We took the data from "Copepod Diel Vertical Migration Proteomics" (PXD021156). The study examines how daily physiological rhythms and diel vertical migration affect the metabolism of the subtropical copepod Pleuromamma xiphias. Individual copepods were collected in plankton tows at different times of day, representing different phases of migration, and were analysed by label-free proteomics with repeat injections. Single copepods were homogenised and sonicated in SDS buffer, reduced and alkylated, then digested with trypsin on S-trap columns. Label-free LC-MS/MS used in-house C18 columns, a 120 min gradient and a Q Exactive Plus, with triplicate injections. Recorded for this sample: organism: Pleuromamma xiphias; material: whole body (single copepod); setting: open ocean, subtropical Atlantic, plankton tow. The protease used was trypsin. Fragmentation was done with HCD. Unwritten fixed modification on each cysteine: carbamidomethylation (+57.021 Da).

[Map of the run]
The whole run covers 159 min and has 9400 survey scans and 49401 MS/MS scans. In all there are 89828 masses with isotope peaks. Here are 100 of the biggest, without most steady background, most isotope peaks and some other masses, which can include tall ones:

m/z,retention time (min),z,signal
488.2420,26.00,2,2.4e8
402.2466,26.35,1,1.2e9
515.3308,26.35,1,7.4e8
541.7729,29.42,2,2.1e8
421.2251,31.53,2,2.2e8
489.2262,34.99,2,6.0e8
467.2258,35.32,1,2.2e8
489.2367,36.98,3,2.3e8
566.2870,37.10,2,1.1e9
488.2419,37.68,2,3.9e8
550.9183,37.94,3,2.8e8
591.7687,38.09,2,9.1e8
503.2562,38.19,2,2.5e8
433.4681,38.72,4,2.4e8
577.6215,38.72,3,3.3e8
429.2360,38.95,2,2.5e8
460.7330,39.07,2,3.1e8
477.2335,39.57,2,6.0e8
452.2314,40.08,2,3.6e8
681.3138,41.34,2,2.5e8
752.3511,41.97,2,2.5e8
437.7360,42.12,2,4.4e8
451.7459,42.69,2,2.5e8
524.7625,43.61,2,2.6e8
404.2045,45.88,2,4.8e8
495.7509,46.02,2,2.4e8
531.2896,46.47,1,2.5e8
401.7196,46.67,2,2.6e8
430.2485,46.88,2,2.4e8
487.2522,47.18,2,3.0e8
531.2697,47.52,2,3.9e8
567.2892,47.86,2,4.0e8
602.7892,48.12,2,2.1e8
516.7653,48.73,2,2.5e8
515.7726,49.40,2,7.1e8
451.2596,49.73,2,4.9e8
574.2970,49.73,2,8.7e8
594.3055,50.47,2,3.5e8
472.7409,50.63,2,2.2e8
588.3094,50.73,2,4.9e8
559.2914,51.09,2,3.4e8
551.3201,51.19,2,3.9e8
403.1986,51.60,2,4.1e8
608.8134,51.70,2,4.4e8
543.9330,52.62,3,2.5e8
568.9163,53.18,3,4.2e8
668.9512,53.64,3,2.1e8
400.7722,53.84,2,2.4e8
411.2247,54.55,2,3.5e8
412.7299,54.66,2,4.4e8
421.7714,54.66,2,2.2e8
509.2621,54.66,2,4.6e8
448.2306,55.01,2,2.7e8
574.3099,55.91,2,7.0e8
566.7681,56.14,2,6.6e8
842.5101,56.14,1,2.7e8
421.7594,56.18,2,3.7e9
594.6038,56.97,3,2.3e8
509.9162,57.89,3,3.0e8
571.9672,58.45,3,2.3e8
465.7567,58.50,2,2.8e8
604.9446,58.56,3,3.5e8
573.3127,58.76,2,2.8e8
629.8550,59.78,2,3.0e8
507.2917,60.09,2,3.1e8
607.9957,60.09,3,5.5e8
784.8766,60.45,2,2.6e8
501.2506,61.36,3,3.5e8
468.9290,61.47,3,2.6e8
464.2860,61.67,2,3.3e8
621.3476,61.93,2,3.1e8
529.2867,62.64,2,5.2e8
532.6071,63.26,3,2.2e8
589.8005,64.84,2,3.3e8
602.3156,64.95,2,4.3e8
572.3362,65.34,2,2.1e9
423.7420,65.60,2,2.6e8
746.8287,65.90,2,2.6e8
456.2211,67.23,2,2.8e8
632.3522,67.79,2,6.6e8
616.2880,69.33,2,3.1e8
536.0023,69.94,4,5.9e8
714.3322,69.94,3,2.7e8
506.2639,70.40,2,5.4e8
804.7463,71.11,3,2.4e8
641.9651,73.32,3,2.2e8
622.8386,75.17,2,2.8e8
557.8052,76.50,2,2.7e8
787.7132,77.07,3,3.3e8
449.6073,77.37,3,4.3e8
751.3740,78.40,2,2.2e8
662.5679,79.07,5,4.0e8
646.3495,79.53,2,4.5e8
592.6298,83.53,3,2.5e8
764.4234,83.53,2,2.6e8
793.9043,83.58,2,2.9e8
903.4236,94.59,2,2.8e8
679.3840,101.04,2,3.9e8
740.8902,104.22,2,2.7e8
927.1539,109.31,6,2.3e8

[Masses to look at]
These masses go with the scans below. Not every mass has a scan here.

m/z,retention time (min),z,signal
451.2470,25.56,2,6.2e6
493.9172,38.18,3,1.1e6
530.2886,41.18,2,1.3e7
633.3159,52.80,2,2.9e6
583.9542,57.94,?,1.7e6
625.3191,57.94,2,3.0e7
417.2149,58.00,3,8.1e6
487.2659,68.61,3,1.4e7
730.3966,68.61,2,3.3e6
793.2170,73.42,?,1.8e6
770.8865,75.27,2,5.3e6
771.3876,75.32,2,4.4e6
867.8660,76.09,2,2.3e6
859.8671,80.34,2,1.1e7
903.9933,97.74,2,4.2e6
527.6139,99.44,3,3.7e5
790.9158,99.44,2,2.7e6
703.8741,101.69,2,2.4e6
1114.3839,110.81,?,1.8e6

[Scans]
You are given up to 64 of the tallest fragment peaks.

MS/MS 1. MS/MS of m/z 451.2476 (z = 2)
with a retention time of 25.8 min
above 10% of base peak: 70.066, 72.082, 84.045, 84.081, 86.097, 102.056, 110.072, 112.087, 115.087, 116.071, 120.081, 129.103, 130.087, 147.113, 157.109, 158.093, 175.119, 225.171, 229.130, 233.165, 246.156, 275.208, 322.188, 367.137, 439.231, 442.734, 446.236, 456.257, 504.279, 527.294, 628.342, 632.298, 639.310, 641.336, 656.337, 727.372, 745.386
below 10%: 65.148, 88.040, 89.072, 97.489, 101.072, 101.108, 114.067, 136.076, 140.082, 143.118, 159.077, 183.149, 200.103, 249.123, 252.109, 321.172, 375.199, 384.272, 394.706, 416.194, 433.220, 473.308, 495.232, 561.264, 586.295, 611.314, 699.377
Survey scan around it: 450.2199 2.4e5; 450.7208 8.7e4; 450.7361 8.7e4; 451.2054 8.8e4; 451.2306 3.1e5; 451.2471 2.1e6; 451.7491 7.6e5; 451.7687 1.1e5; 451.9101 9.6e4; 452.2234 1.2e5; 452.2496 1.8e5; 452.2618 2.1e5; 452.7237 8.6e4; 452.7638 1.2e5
Fragment annotation:
175.119 → y1
246.156 → y2
375.199 → y3
446.236 → y4
561.264 → y5
632.298 → y6
745.386 → y7
456.257 → b4
527.294 → b5
656.337 → b6
727.372 → b7
157.109 → y1-H2O
158.093 → y1-NH3
229.130 → y2-NH3
439.231 → b4-NH3
639.310 → b6-NH3
628.342 → a6
699.377 → a7
442.734 → parent-NH3++
84.045 → imm. E-H2O
86.097 → imm. L/I
88.040 → imm. D
102.056 → imm. E
112.087 → imm. R-NH3
Candidate sequences:
#1 RLADAEAR (confidence 0.99)

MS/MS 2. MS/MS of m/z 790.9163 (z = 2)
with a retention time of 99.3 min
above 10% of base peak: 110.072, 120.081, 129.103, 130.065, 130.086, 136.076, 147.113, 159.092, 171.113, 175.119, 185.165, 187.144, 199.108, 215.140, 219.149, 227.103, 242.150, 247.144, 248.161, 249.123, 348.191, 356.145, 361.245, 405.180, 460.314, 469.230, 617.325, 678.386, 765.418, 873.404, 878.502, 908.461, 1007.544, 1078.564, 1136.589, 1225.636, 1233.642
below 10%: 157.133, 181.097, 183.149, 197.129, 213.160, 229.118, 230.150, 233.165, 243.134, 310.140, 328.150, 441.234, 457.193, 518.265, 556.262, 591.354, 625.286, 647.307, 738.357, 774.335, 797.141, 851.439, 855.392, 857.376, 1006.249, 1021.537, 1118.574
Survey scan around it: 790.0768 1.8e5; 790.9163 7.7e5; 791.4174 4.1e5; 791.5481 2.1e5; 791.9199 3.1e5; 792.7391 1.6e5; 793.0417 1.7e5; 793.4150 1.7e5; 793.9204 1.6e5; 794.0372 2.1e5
Fragment annotation:
147.113 → y1
248.161 → y2
361.245 → y3
460.314 → y4
678.386 → y6
765.418 → y7
878.502 → y8
1007.544 → y9
1136.589 → y10
1233.642 → y11
617.325 → y11++
247.144 → b2
348.191 → b3
129.103 → y1-H2O
130.086 → y1-NH3
230.150 → y2-H2O
1118.574 → y10-H2O
219.149 → a2
171.113 → int TP-CO
181.097 → int TP-H2O
185.165 → int VL-CO
187.144 → int LT-CO
197.129 → int LT-H2O
199.108 → int TP
213.160 → int VL
215.140 → int LT
227.103 → int PE
243.134 → int EI
249.123 → int FT
310.140 → int TPE-H2O
328.150 → int TPE
356.145 → int PEE
405.180 → int SAM[Oxidation]V
457.193 → int TPEE
469.230 → int PEEI
556.262 → int PEEIS
120.081 → imm. F
Candidate sequences:
#1 VFTPEEISAM[Oxidation]VLTK (confidence 0.99)

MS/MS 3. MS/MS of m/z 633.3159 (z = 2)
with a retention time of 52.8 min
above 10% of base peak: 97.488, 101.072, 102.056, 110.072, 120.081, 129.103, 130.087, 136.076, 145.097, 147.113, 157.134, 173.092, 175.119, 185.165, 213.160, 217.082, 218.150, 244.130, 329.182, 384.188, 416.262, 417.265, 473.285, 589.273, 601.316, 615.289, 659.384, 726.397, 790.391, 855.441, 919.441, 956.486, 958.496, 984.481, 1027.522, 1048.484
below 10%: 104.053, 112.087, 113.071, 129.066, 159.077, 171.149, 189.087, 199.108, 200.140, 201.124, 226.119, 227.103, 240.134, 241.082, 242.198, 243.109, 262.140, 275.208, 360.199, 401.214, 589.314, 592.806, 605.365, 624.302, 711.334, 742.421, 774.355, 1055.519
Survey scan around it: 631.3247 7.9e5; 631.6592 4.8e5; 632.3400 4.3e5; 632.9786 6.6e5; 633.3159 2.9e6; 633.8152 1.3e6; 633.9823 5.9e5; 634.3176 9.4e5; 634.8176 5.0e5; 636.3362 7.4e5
Fragment annotation:
147.113 → y1
218.150 → y2
790.391 → b6
919.441 → b7
1048.484 → b8
129.103 → y1-H2O
130.087 → y1-NH3
200.140 → y2-H2O
201.124 → y2-NH3
329.182 → y3-H2O
726.397 → b6-CH4SO
855.441 → b7-CH4SO
984.481 → b8-CH4SO
1055.519 → b9-CH4SO
242.198 → a2
601.316 → parent-CH4SO++
624.302 → parent-H2O++
102.056 → imm. E
104.053 → imm. M
112.087 → imm. R-NH3
Candidate sequences:
#1 RIM[Oxidation]LMEEEAK (confidence 0.70)
#2 RIMLM[Oxidation]EEEAK (confidence 0.20)

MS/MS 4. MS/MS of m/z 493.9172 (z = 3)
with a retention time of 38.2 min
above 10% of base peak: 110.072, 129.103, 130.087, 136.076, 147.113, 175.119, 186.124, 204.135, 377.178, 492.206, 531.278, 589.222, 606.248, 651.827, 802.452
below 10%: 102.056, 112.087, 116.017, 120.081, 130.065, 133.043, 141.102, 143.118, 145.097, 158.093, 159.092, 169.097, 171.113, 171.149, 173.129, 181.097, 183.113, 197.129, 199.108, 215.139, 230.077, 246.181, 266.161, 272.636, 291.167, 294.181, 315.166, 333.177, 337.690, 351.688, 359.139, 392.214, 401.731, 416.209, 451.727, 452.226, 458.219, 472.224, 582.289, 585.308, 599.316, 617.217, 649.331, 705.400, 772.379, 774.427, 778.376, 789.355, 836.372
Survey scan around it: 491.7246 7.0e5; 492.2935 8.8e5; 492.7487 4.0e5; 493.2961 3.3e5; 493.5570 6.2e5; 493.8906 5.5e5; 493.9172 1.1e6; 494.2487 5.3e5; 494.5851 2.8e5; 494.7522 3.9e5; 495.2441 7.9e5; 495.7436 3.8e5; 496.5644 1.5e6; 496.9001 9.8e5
Fragment annotation:
147.113 → y1
204.135 → y2
291.167 → y3
392.214 → y4
649.331 → y6
778.376 → y7
458.219 → y8++
266.161 → b2
452.226 → b4
351.688 → b6++
416.209 → b7++
451.727 → b8++
129.103 → y1-H2O
130.087 → y1-NH3
186.124 → y2-H2O
315.166 → int KAD
102.056 → imm. E
110.072 → imm. H
159.092 → imm. W
Candidate sequences:
#1 HKADIHEAWTSGK (confidence 0.99)

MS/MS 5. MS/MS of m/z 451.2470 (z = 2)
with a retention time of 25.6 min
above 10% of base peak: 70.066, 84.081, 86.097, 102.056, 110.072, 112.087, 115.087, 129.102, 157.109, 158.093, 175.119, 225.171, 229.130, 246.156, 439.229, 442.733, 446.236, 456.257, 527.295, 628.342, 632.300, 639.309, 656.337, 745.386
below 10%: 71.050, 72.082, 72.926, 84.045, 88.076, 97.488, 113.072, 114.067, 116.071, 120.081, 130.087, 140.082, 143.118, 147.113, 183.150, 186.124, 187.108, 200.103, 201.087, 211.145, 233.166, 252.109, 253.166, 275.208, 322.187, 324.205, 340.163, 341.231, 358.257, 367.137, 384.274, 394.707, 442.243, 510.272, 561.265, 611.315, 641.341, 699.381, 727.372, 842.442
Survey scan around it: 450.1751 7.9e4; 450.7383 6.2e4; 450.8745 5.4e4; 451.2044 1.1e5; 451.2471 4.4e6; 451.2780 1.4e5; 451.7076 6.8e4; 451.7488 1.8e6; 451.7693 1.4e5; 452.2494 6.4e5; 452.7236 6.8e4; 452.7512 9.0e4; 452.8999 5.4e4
Same precursor as scan 1 and at about the same time. Recurring here: scan 1's b6, b7, y1, y2, y4, y5, y6 and y7.
Fragment annotation:
175.119 → y1
246.156 → y2
446.236 → y4
561.265 → y5
632.300 → y6
745.386 → y7
341.231 → b3
456.257 → b4
527.295 → b5
656.337 → b6
727.372 → b7
157.109 → y1-H2O
158.093 → y1-NH3
229.130 → y2-NH3
253.166 → b2-NH3
324.205 → b3-NH3
439.229 → b4-NH3
510.272 → b5-NH3
639.309 → b6-NH3
628.342 → a6
699.381 → a7
442.243 → parent-H2O++
442.733 → parent-NH3++
201.087 → int AE
84.045 → imm. E-H2O
86.097 → imm. L/I
102.056 → imm. E
112.087 → imm. R-NH3
Candidate sequences:
#1 RLADAEAR (confidence 0.99)

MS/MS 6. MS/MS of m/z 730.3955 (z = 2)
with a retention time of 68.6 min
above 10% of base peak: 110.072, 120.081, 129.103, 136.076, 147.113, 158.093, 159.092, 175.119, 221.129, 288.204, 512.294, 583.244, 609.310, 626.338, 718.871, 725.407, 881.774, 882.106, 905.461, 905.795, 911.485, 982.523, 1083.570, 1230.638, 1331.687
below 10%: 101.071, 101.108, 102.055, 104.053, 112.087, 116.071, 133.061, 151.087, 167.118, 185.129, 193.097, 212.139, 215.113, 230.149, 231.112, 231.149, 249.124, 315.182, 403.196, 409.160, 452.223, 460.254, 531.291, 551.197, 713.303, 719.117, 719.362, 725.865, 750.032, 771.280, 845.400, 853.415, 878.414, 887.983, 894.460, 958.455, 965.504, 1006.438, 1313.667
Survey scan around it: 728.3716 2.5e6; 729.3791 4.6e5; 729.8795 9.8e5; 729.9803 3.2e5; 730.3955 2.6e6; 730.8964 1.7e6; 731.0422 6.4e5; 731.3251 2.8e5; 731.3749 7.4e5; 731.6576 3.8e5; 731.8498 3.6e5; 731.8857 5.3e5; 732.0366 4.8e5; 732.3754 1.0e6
Fragment annotation:
175.119 → y1
288.204 → y2
512.294 → y4
626.338 → y5
725.407 → y6
911.485 → y7
982.523 → y8
1083.570 → y9
1230.638 → y10
1331.687 → y11
230.149 → b2
158.093 → y1-NH3
609.310 → y5-NH3
894.460 → y7-NH3
965.504 → y8-NH3
1313.667 → y11-H2O
212.139 → b2-H2O
460.254 → b4-H2O
531.291 → b5-H2O
101.108 → a1
221.129 → int TF-CO
231.112 → int TF-H2O
249.124 → int TF
452.223 → int NSHL
110.072 → imm. H
112.087 → imm. R-NH3
120.081 → imm. F
159.092 → imm. W
Candidate sequences:
#1 KTFTAWVNSHLR (confidence 0.99)

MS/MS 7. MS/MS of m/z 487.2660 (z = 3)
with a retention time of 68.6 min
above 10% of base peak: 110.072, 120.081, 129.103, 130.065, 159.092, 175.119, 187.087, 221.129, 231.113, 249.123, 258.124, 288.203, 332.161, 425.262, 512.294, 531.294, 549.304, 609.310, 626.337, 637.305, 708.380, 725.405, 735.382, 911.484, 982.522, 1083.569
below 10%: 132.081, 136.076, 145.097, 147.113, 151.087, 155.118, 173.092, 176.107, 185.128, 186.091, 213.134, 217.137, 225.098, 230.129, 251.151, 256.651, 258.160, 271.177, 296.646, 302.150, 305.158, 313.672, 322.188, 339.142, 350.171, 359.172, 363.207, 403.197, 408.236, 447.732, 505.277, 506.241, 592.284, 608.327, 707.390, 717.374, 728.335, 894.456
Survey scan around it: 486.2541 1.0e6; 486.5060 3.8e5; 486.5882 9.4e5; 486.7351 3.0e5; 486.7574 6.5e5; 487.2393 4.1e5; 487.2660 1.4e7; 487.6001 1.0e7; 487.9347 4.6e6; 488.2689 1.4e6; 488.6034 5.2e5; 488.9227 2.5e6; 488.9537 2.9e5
Same neutral mass as scan 6, in a different charge state and at about the same time. Recurring here: scan 6's y1, y2, y4, y5, y6, y7, y8 and y9.
Fragment annotation:
175.119 → y1
288.203 → y2
425.262 → y3
213.134 → y3++
512.294 → y4
256.651 → y4++
626.337 → y5
313.672 → y5++
725.405 → y6
363.207 → y6++
911.484 → y7
982.522 → y8
1083.569 → y9
549.304 → b5
735.382 → b6
271.177 → y2-NH3
408.236 → y3-NH3
608.327 → y5-H2O
609.310 → y5-NH3
305.158 → y5-NH3++
707.390 → y6-H2O
708.380 → y6-NH3
894.456 → y7-NH3
447.732 → y7-NH3++
531.294 → b5-H2O
717.374 → b6-H2O
145.097 → int TA-CO
173.092 → int TA
221.129 → int TF-CO
225.098 → int SH
230.129 → int AW-CO
231.113 → int TF-H2O
249.123 → int TF
251.151 → int HL
258.124 → int AW
332.161 → int TFT-H2O
339.142 → int NSH
350.171 → int TFT
359.172 → int TAW
506.241 → int FTAW
110.072 → imm. H
120.081 → imm. F
159.092 → imm. W
Candidate sequences:
#1 KTFTAWVNSHLR (confidence 0.99)

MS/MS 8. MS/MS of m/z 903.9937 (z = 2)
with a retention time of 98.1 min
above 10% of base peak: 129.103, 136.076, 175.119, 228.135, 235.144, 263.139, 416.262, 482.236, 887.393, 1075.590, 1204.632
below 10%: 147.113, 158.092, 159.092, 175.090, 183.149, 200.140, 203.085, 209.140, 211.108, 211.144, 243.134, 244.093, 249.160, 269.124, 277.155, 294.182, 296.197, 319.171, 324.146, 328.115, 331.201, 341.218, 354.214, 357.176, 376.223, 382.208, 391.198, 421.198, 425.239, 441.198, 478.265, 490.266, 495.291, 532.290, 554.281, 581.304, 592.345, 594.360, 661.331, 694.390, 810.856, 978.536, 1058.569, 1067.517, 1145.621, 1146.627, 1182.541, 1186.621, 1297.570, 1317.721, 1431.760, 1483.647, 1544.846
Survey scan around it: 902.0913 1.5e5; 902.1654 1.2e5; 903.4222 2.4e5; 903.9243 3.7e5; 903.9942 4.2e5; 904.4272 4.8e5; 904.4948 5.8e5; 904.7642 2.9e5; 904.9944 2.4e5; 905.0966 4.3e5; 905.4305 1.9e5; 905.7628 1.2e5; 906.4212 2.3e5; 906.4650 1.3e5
Fragment annotation:
175.119 → y1
319.171 → y3
482.236 → y4
581.304 → y5
694.390 → y6
978.536 → y9
1075.590 → y10
1204.632 → y11
1317.721 → y12
1431.760 → y13
1544.846 → y14
263.139 → b2
376.223 → b3
490.266 → b4
158.092 → y1-NH3
1058.569 → y10-NH3
1186.621 → y11-H2O
235.144 → a2
200.140 → int LN-CO
228.135 → int LN
243.134 → int LE
249.160 → int YL-CO
269.124 → int PGN
277.155 → int YL
341.218 → int LNL
357.176 → int NLE
382.208 → int PGNI
391.198 → int YLN
495.291 → int PGNIL
594.360 → int PGNILV
136.076 → imm. Y
Candidate sequences:
#1 VYLNLEPGNILVYSGR (confidence 0.99)

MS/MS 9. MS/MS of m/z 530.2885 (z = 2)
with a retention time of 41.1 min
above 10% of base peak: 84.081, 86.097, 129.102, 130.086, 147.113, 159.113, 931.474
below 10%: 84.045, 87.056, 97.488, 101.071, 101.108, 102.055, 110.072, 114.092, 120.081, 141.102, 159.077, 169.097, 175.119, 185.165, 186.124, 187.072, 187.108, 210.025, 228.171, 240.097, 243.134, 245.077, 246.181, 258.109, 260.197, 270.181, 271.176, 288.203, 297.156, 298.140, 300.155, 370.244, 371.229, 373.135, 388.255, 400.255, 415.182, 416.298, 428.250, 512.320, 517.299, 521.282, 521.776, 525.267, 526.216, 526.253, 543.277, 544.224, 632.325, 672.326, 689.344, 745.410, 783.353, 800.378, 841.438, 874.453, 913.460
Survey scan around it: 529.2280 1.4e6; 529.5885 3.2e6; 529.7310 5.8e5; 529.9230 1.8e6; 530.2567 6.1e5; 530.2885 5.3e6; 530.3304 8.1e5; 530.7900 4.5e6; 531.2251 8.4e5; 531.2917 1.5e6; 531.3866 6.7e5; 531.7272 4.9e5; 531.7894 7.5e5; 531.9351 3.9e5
Fragment annotation:
147.113 → y1
260.197 → y2
388.255 → y3
517.299 → y4
632.325 → y5
745.410 → y6
874.453 → y7
931.474 → y8
186.124 → b2
428.250 → b4
543.277 → b5
672.326 → b6
800.378 → b7
913.460 → b8
129.102 → y1-H2O
130.086 → y1-NH3
370.244 → y3-H2O
371.229 → y3-NH3
169.097 → b2-NH3
297.156 → b3-H2O
298.140 → b3-NH3
525.267 → b5-H2O
526.253 → b5-NH3
783.353 → b7-NH3
101.108 → a1
400.255 → a4
521.282 → parent-H2O++
521.776 → parent-NH3++
300.155 → int GEL
373.135 → int DEQ
415.182 → int GELD
84.045 → imm. E-H2O
84.081 → imm. K-NH3
86.097 → imm. L/I
101.071 → imm. Q
102.055 → imm. E
Candidate sequences:
#1 KGELDEQLK (confidence 0.99)

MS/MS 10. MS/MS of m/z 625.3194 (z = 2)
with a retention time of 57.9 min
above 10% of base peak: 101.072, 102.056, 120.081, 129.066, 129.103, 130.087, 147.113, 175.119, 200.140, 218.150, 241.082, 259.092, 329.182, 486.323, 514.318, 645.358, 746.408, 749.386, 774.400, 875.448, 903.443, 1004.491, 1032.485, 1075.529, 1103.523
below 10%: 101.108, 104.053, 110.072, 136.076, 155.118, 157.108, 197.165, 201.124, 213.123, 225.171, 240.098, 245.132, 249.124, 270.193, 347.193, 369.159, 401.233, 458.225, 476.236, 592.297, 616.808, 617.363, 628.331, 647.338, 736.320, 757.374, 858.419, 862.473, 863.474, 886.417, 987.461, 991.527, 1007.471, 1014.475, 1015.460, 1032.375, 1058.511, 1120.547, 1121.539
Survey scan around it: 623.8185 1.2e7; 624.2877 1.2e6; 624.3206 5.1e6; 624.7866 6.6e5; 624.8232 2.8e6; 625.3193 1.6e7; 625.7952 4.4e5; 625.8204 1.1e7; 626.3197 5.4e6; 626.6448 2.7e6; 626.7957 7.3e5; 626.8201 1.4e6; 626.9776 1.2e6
Fragment annotation:
147.113 → y1
218.150 → y2
347.193 → y3
476.236 → y4
736.320 → y6
270.193 → b2
401.233 → b3
514.318 → b4
645.358 → b5
774.400 → b6
903.443 → b7
1032.485 → b8
1103.523 → b9
129.103 → y1-H2O
130.087 → y1-NH3
200.140 → y2-H2O
201.124 → y2-NH3
329.182 → y3-H2O
458.225 → y4-H2O
628.331 → b5-NH3
757.374 → b6-NH3
886.417 → b7-NH3
1014.475 → b8-H2O
1015.460 → b8-NH3
486.323 → a4
617.363 → a5
746.408 → a6
875.448 → a7
1004.491 → a8
1075.529 → a9
616.808 → parent-NH3++
241.082 → int EE-H2O
245.132 → int IM
259.092 → int EE
101.108 → imm. K
102.056 → imm. E
104.053 → imm. M
Candidate sequences:
#1 RIMLMEEEAK (confidence 0.99)

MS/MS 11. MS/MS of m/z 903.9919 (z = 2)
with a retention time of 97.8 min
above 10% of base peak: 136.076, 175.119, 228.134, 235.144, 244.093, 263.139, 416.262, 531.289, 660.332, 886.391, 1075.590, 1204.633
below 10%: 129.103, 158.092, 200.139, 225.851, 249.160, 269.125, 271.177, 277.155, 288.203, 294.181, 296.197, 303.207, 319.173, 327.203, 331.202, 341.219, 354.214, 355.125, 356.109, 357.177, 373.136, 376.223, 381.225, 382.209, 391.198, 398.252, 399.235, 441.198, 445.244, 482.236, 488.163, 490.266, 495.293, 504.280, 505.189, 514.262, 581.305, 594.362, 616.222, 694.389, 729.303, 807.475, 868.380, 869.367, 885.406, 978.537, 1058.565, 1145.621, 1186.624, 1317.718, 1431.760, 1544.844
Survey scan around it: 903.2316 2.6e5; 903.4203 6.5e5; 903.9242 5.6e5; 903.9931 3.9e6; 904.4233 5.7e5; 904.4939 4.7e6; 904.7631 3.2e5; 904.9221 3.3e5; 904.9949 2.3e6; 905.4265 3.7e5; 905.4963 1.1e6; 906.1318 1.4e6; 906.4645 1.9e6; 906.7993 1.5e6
Same precursor as scan 8 and at about the same time. The peaks in common include that scan's y5, y6, y9, y10, y11, y12, y13 and y14.
Fragment annotation:
175.119 → y1
319.173 → y3
482.236 → y4
581.305 → y5
694.389 → y6
807.475 → y7
978.537 → y9
1075.590 → y10
1204.633 → y11
1317.718 → y12
1431.760 → y13
1544.844 → y14
263.139 → b2
376.223 → b3
490.266 → b4
158.092 → y1-NH3
1058.565 → y10-NH3
1186.624 → y11-H2O
235.144 → a2
200.139 → int LN-CO
228.134 → int LN
249.160 → int YL-CO
269.125 → int PGN
277.155 → int YL
341.219 → int LNL
357.177 → int NLE
382.209 → int PGNI
391.198 → int YLN
495.293 → int PGNIL
504.280 → int YLNL
594.362 → int PGNILV
136.076 → imm. Y
Candidate sequences:
#1 VYLNLEPGNILVYSGR (confidence 0.99)

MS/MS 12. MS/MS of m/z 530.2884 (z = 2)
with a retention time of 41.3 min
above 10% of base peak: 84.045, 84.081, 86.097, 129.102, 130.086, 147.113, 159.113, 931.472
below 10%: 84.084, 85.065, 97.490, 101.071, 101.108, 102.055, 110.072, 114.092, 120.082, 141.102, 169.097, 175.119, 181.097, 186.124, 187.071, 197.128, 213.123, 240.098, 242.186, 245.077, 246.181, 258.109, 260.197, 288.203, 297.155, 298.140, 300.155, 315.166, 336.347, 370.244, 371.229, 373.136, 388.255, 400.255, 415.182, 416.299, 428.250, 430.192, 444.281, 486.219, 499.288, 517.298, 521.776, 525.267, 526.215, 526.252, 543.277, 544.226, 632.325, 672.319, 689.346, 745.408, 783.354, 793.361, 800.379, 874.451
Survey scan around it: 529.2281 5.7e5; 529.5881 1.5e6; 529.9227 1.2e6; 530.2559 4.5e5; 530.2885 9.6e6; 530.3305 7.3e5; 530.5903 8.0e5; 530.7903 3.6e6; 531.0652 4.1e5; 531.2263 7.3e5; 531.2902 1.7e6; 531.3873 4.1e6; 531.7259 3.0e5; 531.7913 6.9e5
Same precursor as scan 9 and at about the same time. The peaks in common include scan 9's y1, y2, y3, y4, y5, y6, y7 and y8.
Fragment annotation:
147.113 → y1
260.197 → y2
388.255 → y3
517.298 → y4
632.325 → y5
745.408 → y6
874.451 → y7
931.472 → y8
186.124 → b2
315.166 → b3
428.250 → b4
543.277 → b5
672.319 → b6
800.379 → b7
129.102 → y1-H2O
130.086 → y1-NH3
242.186 → y2-H2O
370.244 → y3-H2O
371.229 → y3-NH3
499.288 → y4-H2O
169.097 → b2-NH3
297.155 → b3-H2O
298.140 → b3-NH3
525.267 → b5-H2O
526.252 → b5-NH3
783.354 → b7-NH3
101.108 → a1
400.255 → a4
521.776 → parent-NH3++
300.155 → int GEL
373.136 → int DEQ
415.182 → int GELD
486.219 → int LDEQ
84.045 → imm. E-H2O
84.081 → imm. K-NH3
86.097 → imm. L/I
101.071 → imm. Q
102.055 → imm. E
Candidate sequences:
#1 KGELDEQLK (confidence 0.99)

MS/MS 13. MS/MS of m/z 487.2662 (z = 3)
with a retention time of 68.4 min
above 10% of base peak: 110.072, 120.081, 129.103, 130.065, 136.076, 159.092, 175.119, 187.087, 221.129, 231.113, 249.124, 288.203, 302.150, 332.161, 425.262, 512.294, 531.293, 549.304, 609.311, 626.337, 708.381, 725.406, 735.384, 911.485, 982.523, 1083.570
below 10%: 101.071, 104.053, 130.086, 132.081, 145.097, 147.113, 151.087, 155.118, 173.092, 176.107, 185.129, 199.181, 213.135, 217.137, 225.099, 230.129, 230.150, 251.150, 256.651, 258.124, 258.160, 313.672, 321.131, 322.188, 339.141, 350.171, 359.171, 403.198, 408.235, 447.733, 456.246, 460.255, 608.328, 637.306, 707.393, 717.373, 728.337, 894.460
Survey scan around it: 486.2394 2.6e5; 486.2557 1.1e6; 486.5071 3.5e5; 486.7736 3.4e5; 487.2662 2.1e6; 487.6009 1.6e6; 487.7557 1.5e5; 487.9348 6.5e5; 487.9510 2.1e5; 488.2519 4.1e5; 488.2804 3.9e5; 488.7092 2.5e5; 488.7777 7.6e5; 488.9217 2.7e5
The same neutral mass as scan 6, in a different charge state and at about the same time. The peaks in common include scan 6's y1, y2, y4, y5, y6, y7, y8 and y9.
Fragment annotation:
175.119 → y1
288.203 → y2
425.262 → y3
213.135 → y3++
512.294 → y4
256.651 → y4++
626.337 → y5
313.672 → y5++
725.406 → y6
911.485 → y7
456.246 → y7++
982.523 → y8
1083.570 → y9
230.150 → b2
549.304 → b5
735.384 → b6
408.235 → y3-NH3
608.328 → y5-H2O
609.311 → y5-NH3
707.393 → y6-H2O
708.381 → y6-NH3
894.460 → y7-NH3
447.733 → y7-NH3++
460.255 → b4-H2O
531.293 → b5-H2O
717.373 → b6-H2O
145.097 → int TA-CO
173.092 → int TA
221.129 → int TF-CO
225.099 → int SH
230.129 → int AW-CO
231.113 → int TF-H2O
249.124 → int TF
251.150 → int HL
258.124 → int AW
321.131 → int NSH-H2O
332.161 → int TFT-H2O
339.141 → int NSH
350.171 → int TFT
359.171 → int TAW
110.072 → imm. H
120.081 → imm. F
159.092 → imm. W
Candidate sequences:
#1 KTFTAWVNSHLR (confidence 0.99)

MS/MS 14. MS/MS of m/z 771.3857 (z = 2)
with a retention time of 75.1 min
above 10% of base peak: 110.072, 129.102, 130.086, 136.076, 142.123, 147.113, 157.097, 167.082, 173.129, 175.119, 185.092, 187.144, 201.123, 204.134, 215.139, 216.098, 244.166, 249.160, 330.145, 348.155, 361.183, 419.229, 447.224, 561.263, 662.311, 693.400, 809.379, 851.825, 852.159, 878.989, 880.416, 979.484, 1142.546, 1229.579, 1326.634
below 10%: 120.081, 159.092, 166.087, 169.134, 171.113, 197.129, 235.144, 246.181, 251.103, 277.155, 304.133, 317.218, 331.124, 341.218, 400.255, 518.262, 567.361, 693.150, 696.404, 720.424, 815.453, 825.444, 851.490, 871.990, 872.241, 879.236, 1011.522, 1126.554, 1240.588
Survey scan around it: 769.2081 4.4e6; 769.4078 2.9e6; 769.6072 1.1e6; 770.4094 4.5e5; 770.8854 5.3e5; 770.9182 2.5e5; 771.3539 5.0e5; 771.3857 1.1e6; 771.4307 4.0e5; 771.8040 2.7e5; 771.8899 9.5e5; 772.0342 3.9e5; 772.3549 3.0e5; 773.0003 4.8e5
Fragment annotation: -
Candidate sequences: not identified

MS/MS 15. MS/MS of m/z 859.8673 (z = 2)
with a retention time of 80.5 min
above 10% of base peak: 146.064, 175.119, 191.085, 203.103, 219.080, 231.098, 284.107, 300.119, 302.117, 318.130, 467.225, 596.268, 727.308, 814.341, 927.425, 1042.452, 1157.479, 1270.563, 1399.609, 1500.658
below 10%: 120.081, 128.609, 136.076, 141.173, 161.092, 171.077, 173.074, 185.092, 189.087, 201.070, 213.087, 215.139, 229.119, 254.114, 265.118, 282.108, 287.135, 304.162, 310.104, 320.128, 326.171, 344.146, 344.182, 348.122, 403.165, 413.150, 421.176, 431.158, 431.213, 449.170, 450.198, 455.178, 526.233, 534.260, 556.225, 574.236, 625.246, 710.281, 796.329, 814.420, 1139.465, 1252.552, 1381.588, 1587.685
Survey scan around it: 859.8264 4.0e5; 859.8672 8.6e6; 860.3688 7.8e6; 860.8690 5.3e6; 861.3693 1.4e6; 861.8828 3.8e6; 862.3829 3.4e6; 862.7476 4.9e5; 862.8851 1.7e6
Fragment annotation:
175.119 → y1
304.162 → y2
467.225 → y3
596.268 → y4
727.308 → y5
814.341 → y6
927.425 → y7
1042.452 → y8
1157.479 → y9
1270.563 → y10
287.135 → y2-NH3
450.198 → y3-NH3
710.281 → y5-NH3
796.329 → y6-H2O
1139.465 → y9-H2O
1252.552 → y10-H2O
191.085 → int SM-CO
201.070 → int SM-H2O
219.080 → int SM
229.119 → int DL
344.146 → int DLD
348.122 → int SME
136.076 → imm. Y
Candidate sequences:
#1 MQ[Deamidated]ADLDDISMEYER via the M+2 peak (confidence 0.60)
#2 MQADLDDISMEYER via the M+3 peak (confidence 0.25)

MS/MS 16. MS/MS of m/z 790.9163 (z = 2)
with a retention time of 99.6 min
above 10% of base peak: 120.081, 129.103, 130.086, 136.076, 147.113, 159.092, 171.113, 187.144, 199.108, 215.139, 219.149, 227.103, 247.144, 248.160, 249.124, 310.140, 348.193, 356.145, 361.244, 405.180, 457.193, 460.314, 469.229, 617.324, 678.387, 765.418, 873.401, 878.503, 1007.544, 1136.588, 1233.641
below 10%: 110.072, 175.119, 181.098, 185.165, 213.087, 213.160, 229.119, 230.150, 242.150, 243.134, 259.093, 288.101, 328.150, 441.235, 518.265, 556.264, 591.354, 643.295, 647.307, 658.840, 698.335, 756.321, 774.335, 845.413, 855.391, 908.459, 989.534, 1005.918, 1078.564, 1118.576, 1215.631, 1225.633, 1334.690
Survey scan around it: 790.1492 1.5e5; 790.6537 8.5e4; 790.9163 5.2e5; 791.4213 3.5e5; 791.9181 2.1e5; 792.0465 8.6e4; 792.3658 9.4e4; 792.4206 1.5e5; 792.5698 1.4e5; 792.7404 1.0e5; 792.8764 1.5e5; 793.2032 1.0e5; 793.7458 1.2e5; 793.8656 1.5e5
The same precursor as scan 2 and at about the same time. Shared peaks include that scan's y4, y6, y7, y8, y9, y10, y11 and y11++.
Fragment annotation:
147.113 → y1
248.160 → y2
361.244 → y3
460.314 → y4
678.387 → y6
765.418 → y7
878.503 → y8
1007.544 → y9
1136.588 → y10
1233.641 → y11
617.324 → y11++
1334.690 → y12
247.144 → b2
348.193 → b3
129.103 → y1-H2O
130.086 → y1-NH3
230.150 → y2-H2O
989.534 → y9-H2O
1118.576 → y10-H2O
1215.631 → y11-H2O
658.840 → y12-H2O++
219.149 → a2
171.113 → int TP-CO
181.098 → int TP-H2O
185.165 → int VL-CO
187.144 → int LT-CO
199.108 → int TP
213.160 → int VL
215.139 → int LT
227.103 → int PE
243.134 → int EI
249.124 → int FT
259.093 → int EE
310.140 → int TPE-H2O
328.150 → int TPE
356.145 → int PEE
405.180 → int SAM[Oxidation]V
457.193 → int TPEE
469.229 → int PEEI
556.264 → int PEEIS
120.081 → imm. F
Candidate sequences:
#1 VFTPEEISAM[Oxidation]VLTK (confidence 0.99)

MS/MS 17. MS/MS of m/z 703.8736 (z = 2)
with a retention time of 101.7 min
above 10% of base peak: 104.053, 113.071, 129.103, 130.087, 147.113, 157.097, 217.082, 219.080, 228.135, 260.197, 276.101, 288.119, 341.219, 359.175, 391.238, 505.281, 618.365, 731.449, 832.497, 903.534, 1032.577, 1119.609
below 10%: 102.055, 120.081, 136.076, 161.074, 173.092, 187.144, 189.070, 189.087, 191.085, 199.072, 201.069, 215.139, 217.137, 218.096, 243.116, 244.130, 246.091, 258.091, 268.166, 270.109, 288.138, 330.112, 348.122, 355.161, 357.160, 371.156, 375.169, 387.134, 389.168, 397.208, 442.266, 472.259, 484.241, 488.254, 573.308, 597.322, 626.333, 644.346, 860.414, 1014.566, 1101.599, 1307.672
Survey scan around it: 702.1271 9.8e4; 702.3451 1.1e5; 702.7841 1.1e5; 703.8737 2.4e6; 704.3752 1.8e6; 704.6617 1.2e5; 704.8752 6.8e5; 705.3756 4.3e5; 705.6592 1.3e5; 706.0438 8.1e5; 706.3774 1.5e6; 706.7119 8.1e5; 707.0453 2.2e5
Fragment annotation: -
Candidate sequences: none found

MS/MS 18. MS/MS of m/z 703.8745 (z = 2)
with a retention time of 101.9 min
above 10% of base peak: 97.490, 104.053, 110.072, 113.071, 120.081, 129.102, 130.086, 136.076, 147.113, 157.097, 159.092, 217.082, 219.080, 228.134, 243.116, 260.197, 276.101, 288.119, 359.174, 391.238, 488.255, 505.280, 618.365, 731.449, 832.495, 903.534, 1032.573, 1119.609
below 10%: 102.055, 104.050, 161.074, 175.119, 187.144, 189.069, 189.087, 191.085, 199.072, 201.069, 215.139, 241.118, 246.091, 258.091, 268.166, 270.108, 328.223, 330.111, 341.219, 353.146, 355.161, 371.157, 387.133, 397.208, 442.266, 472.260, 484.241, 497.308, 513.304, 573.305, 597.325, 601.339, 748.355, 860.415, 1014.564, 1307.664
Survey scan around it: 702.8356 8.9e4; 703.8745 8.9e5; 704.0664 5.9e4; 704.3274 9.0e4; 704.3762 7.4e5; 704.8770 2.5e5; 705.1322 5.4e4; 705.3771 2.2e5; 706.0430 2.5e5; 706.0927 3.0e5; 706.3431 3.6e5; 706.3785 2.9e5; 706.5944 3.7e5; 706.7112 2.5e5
Fragment annotation: -
Candidate sequences: not identified

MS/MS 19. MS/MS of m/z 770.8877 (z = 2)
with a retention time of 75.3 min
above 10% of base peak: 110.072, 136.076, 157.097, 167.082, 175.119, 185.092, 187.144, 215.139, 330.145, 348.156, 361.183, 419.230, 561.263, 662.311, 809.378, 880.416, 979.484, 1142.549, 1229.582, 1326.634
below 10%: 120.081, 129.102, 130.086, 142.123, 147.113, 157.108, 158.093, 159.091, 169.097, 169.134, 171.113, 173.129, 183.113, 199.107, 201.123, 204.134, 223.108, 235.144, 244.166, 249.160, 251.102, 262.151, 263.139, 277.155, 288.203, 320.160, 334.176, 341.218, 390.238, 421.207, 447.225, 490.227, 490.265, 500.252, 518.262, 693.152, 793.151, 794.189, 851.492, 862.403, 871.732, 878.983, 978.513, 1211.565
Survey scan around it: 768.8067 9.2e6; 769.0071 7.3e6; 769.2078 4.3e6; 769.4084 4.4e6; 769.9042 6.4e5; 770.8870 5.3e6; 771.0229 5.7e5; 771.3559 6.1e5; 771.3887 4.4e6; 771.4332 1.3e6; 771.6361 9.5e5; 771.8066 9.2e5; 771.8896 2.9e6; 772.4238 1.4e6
Fragment annotation: -
Candidate sequences: no confident match

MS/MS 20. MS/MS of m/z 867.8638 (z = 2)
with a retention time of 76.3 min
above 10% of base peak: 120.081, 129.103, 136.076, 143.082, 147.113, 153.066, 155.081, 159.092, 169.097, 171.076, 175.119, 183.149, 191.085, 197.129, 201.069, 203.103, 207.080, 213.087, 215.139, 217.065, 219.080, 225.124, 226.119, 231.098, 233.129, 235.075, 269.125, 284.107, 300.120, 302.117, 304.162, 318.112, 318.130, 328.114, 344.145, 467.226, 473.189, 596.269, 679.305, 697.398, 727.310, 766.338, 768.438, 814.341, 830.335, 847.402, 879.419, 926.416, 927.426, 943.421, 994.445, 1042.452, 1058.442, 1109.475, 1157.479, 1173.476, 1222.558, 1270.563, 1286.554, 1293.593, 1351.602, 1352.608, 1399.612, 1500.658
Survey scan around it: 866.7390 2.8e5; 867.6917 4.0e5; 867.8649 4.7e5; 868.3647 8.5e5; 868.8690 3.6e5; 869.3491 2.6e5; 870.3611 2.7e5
Fragment annotation:
175.119 → y1
304.162 → y2
467.226 → y3
596.269 → y4
727.310 → y5
814.341 → y6
927.426 → y7
1042.452 → y8
1157.479 → y9
1270.563 → y10
213.087 → b2-CH4SO
344.145 → int DLD
136.076 → imm. Y
Candidate sequences:
#1 M[Oxidation]Q[Deamidated]ADLDDISMEYER via the M+2 peak (confidence 0.70)
#2 M[Oxidation]QADLDDISMEYER via the M+3 peak (confidence 0.15)

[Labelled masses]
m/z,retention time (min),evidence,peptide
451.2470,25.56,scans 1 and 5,RLADAEAR
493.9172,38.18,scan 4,HKADIHEAWTSGK
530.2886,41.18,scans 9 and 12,KGELDEQLK
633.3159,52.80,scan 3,RIM[Oxidation]LMEEEAK (site uncertain)
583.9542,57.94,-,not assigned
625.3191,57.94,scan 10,RIMLMEEEAK
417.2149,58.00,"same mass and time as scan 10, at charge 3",RIMLMEEEAK
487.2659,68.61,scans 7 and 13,KTFTAWVNSHLR
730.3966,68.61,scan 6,KTFTAWVNSHLR
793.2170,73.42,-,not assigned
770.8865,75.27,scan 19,not assigned
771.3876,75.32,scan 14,not assigned
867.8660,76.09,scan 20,M[Oxidation]Q[Deamidated]ADLDDISMEYER via the M+2 peak (uncertain)
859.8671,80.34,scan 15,MQ[Deamidated]ADLDDISMEYER via the M+2 peak (uncertain)
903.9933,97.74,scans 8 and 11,VYLNLEPGNILVYSGR
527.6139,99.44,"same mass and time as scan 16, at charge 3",VFTPEEISAM[Oxidation]VLTK
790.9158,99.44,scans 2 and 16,VFTPEEISAM[Oxidation]VLTK
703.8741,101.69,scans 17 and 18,not assigned
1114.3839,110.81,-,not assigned